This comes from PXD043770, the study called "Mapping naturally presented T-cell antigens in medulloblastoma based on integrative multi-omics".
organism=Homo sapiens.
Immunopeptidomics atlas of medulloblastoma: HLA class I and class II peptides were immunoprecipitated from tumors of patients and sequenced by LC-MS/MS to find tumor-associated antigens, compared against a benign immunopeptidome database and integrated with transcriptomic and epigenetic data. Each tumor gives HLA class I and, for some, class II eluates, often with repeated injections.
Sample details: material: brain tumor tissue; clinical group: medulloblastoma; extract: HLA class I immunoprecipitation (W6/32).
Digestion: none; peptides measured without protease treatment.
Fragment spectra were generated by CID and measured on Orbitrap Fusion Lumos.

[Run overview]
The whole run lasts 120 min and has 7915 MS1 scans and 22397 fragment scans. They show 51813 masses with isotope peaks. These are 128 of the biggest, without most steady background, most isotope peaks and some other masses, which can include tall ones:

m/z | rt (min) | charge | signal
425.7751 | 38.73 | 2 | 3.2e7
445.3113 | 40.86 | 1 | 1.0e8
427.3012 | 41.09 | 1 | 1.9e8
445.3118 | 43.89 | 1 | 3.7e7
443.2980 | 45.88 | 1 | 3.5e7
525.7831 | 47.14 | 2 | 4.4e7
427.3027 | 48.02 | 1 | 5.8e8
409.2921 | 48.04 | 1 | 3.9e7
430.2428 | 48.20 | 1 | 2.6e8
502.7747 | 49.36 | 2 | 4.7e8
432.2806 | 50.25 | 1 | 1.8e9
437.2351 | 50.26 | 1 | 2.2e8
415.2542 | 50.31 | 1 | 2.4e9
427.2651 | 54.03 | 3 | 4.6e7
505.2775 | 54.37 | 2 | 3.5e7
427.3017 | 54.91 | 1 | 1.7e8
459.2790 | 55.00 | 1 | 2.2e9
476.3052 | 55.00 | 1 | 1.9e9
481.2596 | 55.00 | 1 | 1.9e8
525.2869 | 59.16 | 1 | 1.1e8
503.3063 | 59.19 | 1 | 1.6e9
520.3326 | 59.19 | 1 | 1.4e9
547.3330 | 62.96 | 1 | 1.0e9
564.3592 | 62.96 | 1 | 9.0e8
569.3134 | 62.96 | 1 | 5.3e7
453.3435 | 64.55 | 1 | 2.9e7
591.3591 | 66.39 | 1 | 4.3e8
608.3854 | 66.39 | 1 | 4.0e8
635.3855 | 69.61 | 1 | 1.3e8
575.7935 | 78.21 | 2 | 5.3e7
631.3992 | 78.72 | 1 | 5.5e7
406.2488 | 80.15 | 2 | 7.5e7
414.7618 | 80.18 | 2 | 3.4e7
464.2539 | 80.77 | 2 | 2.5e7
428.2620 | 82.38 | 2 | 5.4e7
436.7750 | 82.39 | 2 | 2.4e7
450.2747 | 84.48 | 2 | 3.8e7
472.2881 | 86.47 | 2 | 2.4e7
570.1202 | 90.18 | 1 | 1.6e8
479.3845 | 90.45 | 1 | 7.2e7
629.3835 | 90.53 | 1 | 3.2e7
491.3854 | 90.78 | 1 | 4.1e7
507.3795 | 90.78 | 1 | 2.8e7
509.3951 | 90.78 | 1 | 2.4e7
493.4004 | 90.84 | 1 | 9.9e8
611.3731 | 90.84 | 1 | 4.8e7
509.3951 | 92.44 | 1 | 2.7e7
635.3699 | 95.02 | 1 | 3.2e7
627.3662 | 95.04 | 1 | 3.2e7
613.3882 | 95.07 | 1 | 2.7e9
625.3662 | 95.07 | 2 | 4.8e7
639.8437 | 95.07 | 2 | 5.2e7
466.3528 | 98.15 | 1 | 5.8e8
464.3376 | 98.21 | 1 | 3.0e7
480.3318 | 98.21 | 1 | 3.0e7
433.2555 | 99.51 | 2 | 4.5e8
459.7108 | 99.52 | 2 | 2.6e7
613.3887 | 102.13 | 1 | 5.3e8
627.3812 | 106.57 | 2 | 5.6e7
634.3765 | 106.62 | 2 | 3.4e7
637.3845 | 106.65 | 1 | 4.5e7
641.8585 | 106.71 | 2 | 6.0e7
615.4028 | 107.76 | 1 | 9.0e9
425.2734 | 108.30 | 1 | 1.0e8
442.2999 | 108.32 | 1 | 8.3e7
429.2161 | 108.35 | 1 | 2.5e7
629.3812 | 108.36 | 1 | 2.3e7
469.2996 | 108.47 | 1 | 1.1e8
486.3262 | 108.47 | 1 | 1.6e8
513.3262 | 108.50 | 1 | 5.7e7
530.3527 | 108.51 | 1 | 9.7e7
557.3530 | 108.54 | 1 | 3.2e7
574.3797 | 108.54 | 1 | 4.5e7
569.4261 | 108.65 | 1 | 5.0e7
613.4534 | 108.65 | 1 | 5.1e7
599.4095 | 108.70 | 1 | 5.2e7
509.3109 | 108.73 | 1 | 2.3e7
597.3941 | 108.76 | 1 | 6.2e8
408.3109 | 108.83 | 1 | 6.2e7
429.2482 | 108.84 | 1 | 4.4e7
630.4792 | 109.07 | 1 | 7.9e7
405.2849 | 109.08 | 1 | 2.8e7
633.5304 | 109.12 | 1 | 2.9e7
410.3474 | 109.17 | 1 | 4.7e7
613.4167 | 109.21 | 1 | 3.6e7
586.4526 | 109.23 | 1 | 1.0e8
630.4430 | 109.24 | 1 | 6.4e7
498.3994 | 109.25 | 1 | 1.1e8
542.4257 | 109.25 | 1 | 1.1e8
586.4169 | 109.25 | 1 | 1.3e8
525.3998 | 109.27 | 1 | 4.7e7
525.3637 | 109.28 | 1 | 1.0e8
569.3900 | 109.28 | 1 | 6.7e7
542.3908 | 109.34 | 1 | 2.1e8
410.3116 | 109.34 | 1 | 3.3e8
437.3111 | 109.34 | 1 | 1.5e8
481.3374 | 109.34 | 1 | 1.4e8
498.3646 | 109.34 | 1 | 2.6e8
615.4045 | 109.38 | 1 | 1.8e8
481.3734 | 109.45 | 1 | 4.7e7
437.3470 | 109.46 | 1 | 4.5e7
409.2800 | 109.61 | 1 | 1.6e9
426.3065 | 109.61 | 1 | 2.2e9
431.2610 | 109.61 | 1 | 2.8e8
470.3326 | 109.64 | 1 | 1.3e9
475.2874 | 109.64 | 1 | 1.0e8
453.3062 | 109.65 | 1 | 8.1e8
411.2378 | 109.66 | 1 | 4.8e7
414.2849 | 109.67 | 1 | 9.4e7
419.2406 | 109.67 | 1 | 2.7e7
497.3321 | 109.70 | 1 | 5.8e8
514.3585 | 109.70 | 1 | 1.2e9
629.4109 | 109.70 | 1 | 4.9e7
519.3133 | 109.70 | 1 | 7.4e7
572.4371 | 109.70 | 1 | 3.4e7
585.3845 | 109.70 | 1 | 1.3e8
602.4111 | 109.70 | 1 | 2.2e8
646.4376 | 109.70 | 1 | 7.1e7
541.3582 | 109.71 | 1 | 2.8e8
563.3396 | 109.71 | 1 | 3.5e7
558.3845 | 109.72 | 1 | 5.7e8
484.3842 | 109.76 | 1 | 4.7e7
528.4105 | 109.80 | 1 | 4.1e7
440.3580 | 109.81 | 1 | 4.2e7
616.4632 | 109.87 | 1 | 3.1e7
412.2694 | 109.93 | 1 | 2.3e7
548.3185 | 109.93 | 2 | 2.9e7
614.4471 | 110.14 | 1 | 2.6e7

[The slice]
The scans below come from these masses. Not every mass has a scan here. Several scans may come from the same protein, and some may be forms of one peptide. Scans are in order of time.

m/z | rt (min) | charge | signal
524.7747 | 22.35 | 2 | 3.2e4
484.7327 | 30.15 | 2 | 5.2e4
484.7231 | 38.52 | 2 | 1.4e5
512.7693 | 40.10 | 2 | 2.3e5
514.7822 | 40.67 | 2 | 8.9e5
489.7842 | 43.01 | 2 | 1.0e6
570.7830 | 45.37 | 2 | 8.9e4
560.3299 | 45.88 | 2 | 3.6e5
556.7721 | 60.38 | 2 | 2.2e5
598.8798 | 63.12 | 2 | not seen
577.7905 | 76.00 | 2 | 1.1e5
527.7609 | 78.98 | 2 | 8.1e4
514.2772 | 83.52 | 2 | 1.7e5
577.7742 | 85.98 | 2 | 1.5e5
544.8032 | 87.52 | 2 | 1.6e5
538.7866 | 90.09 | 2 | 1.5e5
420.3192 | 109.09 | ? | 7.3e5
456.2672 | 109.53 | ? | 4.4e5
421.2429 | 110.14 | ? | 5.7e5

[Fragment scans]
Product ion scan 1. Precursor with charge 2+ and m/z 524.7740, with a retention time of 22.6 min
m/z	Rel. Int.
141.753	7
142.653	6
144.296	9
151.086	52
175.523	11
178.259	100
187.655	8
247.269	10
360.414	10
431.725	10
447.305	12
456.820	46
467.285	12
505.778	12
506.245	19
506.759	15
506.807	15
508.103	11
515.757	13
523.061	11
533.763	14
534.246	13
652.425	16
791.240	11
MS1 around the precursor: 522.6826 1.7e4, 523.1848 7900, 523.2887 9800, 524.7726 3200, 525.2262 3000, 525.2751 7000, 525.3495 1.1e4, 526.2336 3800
Marked peaks: no assignments
Possible sequences: unknown

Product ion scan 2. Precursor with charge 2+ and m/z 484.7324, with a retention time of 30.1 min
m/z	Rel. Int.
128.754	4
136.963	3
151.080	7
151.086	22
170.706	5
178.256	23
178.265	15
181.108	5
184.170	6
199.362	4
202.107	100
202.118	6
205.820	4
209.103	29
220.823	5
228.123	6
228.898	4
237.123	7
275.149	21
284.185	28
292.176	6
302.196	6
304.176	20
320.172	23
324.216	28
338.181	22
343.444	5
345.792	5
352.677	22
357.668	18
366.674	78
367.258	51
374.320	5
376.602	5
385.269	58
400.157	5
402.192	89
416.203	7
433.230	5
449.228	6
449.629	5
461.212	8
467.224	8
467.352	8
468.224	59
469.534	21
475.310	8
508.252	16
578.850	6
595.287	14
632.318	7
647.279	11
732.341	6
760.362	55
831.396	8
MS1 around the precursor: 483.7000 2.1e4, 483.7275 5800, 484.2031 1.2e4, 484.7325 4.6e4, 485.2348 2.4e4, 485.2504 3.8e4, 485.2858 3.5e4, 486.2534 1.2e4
Marked peaks: a2 (181.108), b2 (209.103), y2 (237.123), b3-18 (304.176), b7-18^2 (357.668), b7^2 (366.674), b8^2 (402.192), y8^2 (416.203), y4 (461.212), b5 (508.252), b6 (595.287), y6 (647.279), b7 (732.341), y7 (760.362), y8 (831.396)
Possible sequences:
- HALGESHAF - 99%
Source protein: Constitutive coactivator of PPAR-gamma-like protein 2 (FAM120C, Q9NX05)

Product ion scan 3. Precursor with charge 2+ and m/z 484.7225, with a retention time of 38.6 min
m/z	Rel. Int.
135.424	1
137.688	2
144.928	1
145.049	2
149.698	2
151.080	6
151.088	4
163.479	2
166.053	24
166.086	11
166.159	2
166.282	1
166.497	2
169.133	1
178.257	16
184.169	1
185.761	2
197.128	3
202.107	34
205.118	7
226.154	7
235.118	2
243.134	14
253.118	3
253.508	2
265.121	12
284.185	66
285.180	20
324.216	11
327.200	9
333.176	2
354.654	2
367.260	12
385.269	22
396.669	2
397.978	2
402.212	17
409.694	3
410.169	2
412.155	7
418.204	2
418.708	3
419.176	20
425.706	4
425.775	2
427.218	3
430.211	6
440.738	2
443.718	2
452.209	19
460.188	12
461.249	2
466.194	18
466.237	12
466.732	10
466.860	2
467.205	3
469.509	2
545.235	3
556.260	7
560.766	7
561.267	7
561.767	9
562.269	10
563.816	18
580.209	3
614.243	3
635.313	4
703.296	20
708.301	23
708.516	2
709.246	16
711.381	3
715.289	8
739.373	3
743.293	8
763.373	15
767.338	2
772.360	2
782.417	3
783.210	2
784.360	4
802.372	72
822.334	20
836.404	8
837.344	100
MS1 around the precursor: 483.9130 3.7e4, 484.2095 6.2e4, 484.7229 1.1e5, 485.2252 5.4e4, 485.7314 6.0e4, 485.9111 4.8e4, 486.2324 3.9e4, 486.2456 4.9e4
Marked peaks: b2 (226.154), y2-18 (243.134), b6^2 (354.654), b7-18^2 (410.169), b7^2 (419.176), b4 (430.211), b5 (545.235), internal PGM(ox)DY (580.209), b6 (708.301), internal PGM(ox)DYE (709.246), y6 (743.293), y7-18 (822.334), b7 (837.344)
Possible sequences:
- KPGM(ox)DYEL - 95%
Source protein: Probable E3 ubiquitin-protein ligase IRF2BPL (IRF2BPL, Q9H1B7)

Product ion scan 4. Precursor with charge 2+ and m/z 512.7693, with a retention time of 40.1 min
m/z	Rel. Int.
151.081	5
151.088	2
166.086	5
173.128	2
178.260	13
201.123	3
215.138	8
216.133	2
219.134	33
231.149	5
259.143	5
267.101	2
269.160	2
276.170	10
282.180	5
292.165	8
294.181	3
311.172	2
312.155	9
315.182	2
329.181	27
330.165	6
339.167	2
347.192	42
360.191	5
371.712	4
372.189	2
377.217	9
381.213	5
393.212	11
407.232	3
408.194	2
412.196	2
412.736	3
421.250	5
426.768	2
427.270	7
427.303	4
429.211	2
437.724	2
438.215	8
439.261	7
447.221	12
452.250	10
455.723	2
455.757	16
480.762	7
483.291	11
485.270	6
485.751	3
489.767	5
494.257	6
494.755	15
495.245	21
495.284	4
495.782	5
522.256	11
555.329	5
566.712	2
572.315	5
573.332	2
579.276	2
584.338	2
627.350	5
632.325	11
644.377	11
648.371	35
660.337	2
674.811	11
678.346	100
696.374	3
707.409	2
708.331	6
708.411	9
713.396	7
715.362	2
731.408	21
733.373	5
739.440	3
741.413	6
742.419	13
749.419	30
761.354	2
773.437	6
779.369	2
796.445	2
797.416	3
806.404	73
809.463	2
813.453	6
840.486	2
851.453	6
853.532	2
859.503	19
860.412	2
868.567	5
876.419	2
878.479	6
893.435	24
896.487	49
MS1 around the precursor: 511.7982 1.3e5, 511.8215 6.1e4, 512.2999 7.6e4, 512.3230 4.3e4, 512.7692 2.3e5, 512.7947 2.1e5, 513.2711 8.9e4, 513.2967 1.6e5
Marked peaks: y2-18 (201.123), y2 (219.134), b2 (292.165), y3-18 (329.181), y3-17 (330.165), y3 (347.192), internal GVQS (372.189), b3 (393.212), b8-18^2 (438.215), b8^2 (447.221), y5-18 (485.270), a4 (494.257), b4 (522.256), b5 (579.276), y6 (632.325), b6-18 (660.337), b6 (678.346), y7-18 (715.362), y7 (733.373), b7 (806.404), b8 (893.435)
Possible sequences:
- KYTEGVQSL - 99%
Source protein: FACT complex subunit SPT16 (SUPT16H, Q9Y5B9)

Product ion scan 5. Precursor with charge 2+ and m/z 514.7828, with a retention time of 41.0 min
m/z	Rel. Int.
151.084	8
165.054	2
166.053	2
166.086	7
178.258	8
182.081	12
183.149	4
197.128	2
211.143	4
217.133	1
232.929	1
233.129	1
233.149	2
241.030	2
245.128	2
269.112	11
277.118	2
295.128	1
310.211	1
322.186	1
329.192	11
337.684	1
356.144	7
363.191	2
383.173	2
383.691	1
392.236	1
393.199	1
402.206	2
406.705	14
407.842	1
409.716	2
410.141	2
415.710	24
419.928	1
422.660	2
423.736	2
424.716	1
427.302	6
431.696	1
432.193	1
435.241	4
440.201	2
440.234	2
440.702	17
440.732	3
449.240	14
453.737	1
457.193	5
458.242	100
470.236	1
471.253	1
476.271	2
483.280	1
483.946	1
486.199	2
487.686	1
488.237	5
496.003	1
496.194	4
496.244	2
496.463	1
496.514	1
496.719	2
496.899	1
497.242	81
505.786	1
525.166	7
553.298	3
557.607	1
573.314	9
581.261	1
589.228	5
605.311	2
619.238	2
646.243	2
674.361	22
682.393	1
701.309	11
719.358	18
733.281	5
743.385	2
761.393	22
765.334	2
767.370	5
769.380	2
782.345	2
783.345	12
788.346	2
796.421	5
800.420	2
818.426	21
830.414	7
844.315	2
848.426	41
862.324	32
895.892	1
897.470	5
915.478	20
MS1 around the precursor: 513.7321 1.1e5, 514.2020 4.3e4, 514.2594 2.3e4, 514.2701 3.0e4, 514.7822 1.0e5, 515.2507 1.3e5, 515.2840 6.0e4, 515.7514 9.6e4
Marked peaks: a2 (183.149), b2 (211.143), y2 (233.149), b3 (310.211), y7^2 (409.716), b8-18^2 (440.234), b8^2 (449.240), y8^2 (458.242), internal VNEK (471.253), y4 (476.271), b5 (553.298), y5 (605.311), y6 (719.358), b7 (796.421), y7-18 (800.420), y7 (818.426), b8 (897.470), y8 (915.478)
Possible sequences:
- IPVNEKDTL - 99%
Source protein: Histone deacetylase complex subunit SAP30 (SAP30, O75446)

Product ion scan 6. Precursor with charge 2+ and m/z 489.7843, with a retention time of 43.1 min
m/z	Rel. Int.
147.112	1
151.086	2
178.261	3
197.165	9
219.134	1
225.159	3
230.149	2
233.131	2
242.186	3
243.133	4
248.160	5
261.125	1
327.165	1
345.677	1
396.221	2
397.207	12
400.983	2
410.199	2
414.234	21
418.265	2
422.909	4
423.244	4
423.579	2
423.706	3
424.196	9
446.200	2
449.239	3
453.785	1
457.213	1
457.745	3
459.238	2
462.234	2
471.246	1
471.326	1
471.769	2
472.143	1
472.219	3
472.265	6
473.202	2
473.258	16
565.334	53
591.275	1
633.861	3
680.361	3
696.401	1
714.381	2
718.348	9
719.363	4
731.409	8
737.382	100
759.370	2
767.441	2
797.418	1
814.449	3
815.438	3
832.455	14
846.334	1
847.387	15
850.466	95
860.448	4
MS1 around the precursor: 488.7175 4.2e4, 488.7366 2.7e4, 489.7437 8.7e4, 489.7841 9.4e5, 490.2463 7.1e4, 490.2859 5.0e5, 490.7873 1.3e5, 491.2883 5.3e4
Marked peaks: y1 (147.112), b2-17 (225.159), y2-18 (230.149), b2 (242.186), y2 (248.160), b4-18 (396.221), b4-17 (397.207), b4 (414.234), y4 (418.265), y5 (565.334), y6 (680.361), b7-17 (714.381), b7 (731.409), y7 (737.382), b8-18 (814.449), b8 (832.455), y8 (850.466)
Possible sequences:
- KIGDFGLTK - 99%
Source protein: Tyrosine-protein kinase JAK1 (JAK1, P23458) (or a close relative)

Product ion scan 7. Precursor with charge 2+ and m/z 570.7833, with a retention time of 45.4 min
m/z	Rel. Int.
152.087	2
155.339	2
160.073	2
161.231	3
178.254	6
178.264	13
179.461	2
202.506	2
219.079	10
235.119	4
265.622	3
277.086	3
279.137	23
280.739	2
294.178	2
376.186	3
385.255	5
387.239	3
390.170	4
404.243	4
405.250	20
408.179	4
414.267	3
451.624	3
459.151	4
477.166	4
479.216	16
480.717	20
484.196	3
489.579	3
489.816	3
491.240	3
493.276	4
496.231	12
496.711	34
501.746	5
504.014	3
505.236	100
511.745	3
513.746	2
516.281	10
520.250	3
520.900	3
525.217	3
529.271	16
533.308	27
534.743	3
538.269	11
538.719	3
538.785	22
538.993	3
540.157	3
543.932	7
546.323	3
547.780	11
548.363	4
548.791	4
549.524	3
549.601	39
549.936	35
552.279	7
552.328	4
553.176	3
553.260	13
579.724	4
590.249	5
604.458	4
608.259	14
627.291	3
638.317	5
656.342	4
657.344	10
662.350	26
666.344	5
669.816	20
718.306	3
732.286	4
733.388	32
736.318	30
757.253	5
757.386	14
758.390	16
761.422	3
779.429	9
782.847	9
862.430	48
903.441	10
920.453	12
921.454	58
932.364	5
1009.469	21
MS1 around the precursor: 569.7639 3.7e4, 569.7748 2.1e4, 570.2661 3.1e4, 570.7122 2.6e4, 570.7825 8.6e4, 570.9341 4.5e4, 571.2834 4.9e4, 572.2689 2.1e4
Marked peaks: internal EM(ox) (277.086), y2 (279.137), b3-18 (387.239), y3-18 (390.170), b3 (405.250), y3 (408.179), internal EAEM(ox) (477.166), y4 (479.216), b8-18^2 (496.231), b8^2 (505.236), b4-17 (516.281), b4 (533.308), precursor-64^2 (538.785), y5-18 (590.249), y5 (608.259), b5 (662.350), y6-18 (718.306), b6 (733.388), y6 (736.318), b7 (862.430), b8 (1009.469)
Possible sequences:
- KYIQEAEM(ox)L - 99%
Source protein: Cleavage stimulation factor subunit 1 (CSTF1, Q05048)
Probably co-isolated: AM(ox)YTYFQAK, 2+, precursor 569.76. Ions: b2 (219.079), y4 (493.276), y5 (656.342), y6 (757.386), y7 (920.453)

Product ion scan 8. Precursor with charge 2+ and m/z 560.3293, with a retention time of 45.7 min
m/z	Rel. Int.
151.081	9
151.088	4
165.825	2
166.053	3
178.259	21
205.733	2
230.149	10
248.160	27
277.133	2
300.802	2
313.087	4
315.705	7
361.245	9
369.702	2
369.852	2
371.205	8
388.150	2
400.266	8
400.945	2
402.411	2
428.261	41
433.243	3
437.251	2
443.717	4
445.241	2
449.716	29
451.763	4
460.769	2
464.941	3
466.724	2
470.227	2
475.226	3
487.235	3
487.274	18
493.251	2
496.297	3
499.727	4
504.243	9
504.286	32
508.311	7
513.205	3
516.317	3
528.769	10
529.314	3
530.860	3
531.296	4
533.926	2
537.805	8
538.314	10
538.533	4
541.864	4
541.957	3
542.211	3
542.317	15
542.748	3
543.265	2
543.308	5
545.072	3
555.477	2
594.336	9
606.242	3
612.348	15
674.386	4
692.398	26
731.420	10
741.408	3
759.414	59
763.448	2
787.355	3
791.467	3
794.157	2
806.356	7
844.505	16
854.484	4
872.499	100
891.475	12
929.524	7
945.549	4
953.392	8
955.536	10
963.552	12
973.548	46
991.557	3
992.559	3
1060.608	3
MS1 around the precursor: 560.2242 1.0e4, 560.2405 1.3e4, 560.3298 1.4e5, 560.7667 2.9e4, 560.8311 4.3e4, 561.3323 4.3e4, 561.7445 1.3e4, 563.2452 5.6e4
Marked peaks: y2-18 (230.149), y2 (248.160), y3 (361.245), b7-18^2 (371.205), a4 (400.266), b4 (428.261), internal PSFL (445.241), b9^2 (487.274), y4 (508.311), b6-18 (594.336), b6 (612.348), y6-18 (674.386), y6 (692.398), a7 (731.420), b7-18 (741.408), b7 (759.414), y7 (791.467), a8 (844.505), b8-18 (854.484), b8 (872.499), y9-18 (945.549), b9-18 (955.536), y9 (963.552), b9 (973.548)
Possible sequences:
- RTAVPSFLTK - 99%
Source protein: UAP56-interacting factor (FYTTD1, Q96QD9)

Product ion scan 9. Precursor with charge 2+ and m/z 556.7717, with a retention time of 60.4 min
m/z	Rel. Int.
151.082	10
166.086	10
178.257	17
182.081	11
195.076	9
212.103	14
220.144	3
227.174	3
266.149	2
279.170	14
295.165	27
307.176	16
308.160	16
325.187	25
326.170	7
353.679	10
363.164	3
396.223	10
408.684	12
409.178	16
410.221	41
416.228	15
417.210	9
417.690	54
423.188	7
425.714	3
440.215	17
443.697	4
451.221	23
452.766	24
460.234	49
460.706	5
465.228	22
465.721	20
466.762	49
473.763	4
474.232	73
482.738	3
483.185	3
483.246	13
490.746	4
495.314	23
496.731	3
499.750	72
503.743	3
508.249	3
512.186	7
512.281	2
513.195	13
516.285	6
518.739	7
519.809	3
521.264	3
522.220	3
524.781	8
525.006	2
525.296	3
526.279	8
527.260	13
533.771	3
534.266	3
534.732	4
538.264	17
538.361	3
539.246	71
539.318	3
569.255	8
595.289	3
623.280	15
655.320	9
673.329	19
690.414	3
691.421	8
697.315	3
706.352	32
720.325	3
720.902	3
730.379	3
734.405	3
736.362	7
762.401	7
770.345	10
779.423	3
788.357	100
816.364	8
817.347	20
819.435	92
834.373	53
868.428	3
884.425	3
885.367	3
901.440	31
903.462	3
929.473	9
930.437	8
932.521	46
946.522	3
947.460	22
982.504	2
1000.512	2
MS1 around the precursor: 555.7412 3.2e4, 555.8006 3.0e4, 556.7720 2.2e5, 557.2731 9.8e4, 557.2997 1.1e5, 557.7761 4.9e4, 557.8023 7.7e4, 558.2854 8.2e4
Marked peaks: y1 (166.086), b2-17 (195.076), b2 (212.103), y2 (279.170), b3-18 (307.176), b3-17 (308.160), b3 (325.187), internal PLD (326.170), b7-18^2 (408.684), b7-17^2 (409.178), y3 (416.228), b7^2 (417.690), b4-17 (423.188), b4 (440.215), y7^2 (451.221), b8-18^2 (465.228), b8-17^2 (465.721), b8^2 (474.232), y8-18^2 (490.746), y8^2 (499.750), internal EQHI (508.249), y4-18 (526.279), y4-17 (527.260), b5 (569.255), y5-18 (655.320), y5 (673.329), b6 (697.315), y6-18 (770.345), y6 (788.357), b7-18 (816.364), b7-17 (817.347), b7 (834.373), y7 (901.440), b8-17 (930.437), b8 (947.460)
Possible sequences:
- NPLDEQHIF - 99%
Source protein: Protein zwilch homolog (ZWILCH, Q9H900)

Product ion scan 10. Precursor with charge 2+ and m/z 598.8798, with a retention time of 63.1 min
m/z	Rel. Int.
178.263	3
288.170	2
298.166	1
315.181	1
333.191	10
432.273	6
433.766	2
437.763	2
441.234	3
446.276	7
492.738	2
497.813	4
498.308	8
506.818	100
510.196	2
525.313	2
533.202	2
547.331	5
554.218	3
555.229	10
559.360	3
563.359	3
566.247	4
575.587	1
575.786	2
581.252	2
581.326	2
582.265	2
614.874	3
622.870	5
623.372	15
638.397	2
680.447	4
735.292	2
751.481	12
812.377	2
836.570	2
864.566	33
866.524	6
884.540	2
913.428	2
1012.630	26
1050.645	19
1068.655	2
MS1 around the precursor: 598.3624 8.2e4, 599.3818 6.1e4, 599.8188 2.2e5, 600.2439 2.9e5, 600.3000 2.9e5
Marked peaks: y2-18 (315.181), y2 (333.191), y3 (446.276), y8-18^2 (497.813), y8-17^2 (498.308), y8^2 (506.818), b5 (525.313), y4 (559.360), y9^2 (563.359), b6 (638.397), internal PSRILL (680.447), b7 (751.481), a8 (836.570), b8 (864.566), y8 (1012.630), b9 (1050.645)
Possible sequences:
- ALPSRILLWK - 99%
Source protein: Matrix remodeling-associated protein 8 (MXRA8, Q9BRK3)

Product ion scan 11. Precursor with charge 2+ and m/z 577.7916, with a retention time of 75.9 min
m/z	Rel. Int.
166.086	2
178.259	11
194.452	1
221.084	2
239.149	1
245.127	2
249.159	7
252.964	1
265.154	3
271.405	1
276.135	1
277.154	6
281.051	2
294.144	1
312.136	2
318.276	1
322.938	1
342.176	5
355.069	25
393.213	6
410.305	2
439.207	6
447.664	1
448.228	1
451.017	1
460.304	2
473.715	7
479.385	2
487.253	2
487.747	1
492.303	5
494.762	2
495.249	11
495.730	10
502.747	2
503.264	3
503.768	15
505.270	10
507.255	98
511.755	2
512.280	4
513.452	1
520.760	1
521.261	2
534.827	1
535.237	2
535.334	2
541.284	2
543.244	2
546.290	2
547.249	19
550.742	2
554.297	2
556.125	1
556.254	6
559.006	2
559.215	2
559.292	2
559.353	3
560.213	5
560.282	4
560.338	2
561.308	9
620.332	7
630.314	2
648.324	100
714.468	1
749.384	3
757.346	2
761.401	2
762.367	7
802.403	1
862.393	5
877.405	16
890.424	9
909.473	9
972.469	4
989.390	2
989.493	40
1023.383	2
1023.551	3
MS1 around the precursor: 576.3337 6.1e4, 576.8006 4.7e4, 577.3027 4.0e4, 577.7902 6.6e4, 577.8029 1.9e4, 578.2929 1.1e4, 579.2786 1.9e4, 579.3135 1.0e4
Marked peaks: y1 (166.086), a2 (249.159), y2 (265.154), b2 (277.154), internal NQV (342.176), y3 (393.213), y4 (507.255), b4 (535.237), a5 (620.332), b5-18 (630.314), b5 (648.324), y6 (749.384), b6 (762.367), b7 (890.424), b8-17 (972.469), b8 (989.493)
Possible sequences:
- LYEEINQVF - 99%
Source protein: Cytochrome P450 20A1 (CYP20A1, Q6UW02)

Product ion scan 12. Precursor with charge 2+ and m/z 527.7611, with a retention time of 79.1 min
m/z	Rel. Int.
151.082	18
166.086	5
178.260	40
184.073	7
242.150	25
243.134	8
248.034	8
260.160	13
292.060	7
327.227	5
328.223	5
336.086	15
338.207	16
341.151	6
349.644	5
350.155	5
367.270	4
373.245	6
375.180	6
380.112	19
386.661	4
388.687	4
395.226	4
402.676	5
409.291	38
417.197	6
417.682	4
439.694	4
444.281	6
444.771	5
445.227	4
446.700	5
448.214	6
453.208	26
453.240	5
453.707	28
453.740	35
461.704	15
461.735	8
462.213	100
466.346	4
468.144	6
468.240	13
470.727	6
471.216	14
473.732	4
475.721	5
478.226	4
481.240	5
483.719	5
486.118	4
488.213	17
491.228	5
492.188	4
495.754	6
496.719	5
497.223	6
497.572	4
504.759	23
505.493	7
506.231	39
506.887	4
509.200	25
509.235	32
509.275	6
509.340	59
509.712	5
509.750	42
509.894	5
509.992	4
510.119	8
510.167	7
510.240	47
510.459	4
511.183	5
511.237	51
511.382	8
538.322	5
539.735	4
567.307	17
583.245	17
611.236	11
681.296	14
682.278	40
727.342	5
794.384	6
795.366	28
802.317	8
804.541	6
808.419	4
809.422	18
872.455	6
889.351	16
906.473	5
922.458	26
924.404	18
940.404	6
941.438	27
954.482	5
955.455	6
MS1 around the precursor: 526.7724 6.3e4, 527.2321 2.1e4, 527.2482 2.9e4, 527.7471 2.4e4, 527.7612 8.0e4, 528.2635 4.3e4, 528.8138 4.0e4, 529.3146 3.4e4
Marked peaks: no assignments
Possible sequences: unidentified

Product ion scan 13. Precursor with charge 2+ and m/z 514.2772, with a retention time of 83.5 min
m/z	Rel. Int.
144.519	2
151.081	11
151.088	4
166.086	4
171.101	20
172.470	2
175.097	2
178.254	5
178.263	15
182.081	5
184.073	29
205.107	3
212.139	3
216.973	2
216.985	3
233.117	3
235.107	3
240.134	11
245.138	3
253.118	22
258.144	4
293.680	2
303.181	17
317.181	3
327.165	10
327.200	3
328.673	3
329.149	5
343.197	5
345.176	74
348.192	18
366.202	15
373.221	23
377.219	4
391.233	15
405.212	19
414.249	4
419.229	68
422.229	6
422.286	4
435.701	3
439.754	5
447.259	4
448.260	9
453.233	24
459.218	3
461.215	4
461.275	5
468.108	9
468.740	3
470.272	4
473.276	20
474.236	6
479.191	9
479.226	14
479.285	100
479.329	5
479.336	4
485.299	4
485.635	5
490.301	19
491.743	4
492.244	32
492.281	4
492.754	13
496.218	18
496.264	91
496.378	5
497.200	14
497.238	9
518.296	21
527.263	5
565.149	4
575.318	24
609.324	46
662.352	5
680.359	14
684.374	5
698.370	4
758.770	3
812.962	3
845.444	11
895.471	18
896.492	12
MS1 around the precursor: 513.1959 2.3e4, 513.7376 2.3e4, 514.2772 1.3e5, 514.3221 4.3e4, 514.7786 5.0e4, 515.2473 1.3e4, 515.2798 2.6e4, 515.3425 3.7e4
Marked peaks: y1 (166.086), b2 (235.107), internal GSI-18 (240.134), y2 (253.118), internal GSI (258.144), internal GSIS (345.176), b3 (348.192), y3 (366.202), a4 (391.233), b4 (419.229), internal YIAV (447.259), y4 (453.233), a5 (490.301), y5-18 (492.244), b5 (518.296), b6 (575.318), y6 (609.324), b7 (662.352), y7 (680.359)
Possible sequences:
- AYIAVGSISF - 99%
Source protein: Cell cycle control protein 50A (TMEM30A, Q9NV96)

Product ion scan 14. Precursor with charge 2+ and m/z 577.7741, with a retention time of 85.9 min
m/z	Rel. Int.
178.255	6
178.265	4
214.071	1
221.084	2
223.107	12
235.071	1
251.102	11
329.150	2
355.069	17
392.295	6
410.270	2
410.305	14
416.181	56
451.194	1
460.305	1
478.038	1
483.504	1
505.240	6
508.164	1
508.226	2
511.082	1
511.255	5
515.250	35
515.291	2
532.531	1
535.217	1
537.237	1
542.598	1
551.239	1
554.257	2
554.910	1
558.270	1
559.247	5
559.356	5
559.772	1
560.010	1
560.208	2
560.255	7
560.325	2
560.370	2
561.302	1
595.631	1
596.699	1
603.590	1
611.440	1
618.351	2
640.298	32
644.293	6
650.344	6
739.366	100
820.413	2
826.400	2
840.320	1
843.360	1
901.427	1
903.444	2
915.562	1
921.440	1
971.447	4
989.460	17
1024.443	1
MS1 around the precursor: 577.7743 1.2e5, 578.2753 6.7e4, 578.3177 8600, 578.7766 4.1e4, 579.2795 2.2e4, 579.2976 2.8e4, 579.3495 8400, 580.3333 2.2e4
Marked peaks: internal SY-28 (223.107), internal SY (251.102), y2 (329.150), y3 (416.181), b4 (511.255), y4 (515.250), b5 (640.298), y5 (644.293), b6 (739.366), b7 (826.400), b8-18 (971.447), b8 (989.460)
Possible sequences:
- YYALEVSYF - 99%
Source protein: COP9 signalosome complex subunit 5 (COPS5, Q92905)

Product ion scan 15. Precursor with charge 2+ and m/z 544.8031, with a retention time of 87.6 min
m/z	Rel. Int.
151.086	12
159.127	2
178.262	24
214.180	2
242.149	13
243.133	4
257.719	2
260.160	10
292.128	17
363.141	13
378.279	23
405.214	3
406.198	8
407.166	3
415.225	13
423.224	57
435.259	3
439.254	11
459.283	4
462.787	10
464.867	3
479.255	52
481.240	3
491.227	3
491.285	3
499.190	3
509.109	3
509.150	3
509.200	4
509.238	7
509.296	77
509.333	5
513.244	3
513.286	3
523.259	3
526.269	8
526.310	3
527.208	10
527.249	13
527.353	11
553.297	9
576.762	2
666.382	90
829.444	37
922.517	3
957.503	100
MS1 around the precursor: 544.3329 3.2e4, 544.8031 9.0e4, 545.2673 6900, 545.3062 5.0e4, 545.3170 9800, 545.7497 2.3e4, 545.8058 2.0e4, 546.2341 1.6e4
Marked peaks: y2-18 (242.149), y2-17 (243.133), y2 (260.160), internal YQ (292.128), y3-18 (405.214), y3-17 (406.198), y3 (423.224), b4 (439.254), b5 (553.297), b6 (666.382), b7 (829.444), b8 (957.503)
Possible sequences:
- LPDINIYQL - 99%
Source protein: Histone-lysine N-methyltransferase SMYD3 (SMYD3, Q9H7B4)

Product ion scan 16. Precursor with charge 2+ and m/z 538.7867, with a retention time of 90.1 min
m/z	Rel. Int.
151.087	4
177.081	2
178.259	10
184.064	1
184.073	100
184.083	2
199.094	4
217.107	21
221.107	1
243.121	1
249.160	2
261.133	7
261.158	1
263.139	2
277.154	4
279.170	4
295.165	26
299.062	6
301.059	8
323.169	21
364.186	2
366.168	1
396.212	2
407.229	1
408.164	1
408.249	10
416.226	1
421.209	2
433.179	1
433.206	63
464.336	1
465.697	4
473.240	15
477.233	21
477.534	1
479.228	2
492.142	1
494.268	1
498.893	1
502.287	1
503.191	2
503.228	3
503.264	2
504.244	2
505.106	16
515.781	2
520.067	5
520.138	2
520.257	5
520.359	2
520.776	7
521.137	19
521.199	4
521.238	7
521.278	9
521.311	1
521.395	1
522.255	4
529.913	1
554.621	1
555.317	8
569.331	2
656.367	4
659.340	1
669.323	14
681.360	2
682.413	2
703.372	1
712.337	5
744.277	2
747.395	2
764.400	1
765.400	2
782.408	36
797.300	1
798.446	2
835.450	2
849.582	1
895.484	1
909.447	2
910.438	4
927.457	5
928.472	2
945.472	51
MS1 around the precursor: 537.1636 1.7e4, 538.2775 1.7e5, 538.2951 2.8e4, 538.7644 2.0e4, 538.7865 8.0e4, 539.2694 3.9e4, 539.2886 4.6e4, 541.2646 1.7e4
Marked peaks: a2 (249.160), b2 (277.154), y2 (295.165), y3 (408.249), b4 (421.209), b5-18 (504.244), b5 (522.255), y4 (555.317), y5 (656.367), b6 (669.323), b7-18 (764.400), b7 (782.408), b8-18 (927.457), b8 (945.472)
Possible sequences:
- IYGSTFLYL - 99%
Source protein: Macoilin (MACO1, Q8N5G2)

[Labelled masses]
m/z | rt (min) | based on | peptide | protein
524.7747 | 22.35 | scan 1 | unknown | -
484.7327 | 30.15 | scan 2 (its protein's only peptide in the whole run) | HALGESHAF | FAM120C (rests on one peptide)
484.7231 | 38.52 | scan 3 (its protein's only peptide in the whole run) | KPGM(ox)DYEL | IRF2BPL (rests on one peptide)
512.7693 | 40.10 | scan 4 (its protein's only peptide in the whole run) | KYTEGVQSL | SUPT16H (rests on one peptide)
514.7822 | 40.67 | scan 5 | IPVNEKDTL | SAP30
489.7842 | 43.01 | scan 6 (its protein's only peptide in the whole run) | KIGDFGLTK | JAK1 (or a close relative) (rests on one peptide)
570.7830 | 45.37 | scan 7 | KYIQEAEM(ox)L | CSTF1
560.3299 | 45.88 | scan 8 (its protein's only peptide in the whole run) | RTAVPSFLTK | FYTTD1 (rests on one peptide)
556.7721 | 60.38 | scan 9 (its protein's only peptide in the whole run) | NPLDEQHIF | ZWILCH (rests on one peptide)
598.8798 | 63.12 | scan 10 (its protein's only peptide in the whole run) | ALPSRILLWK | MXRA8 (rests on one peptide)
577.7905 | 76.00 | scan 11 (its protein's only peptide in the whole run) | LYEEINQVF | CYP20A1 (rests on one peptide)
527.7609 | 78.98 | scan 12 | unknown | -
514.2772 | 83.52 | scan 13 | AYIAVGSISF | TMEM30A
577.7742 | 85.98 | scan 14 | YYALEVSYF | COPS5
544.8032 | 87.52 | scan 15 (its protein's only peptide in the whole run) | LPDINIYQL | SMYD3 (rests on one peptide)
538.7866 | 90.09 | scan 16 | IYGSTFLYL | MACO1
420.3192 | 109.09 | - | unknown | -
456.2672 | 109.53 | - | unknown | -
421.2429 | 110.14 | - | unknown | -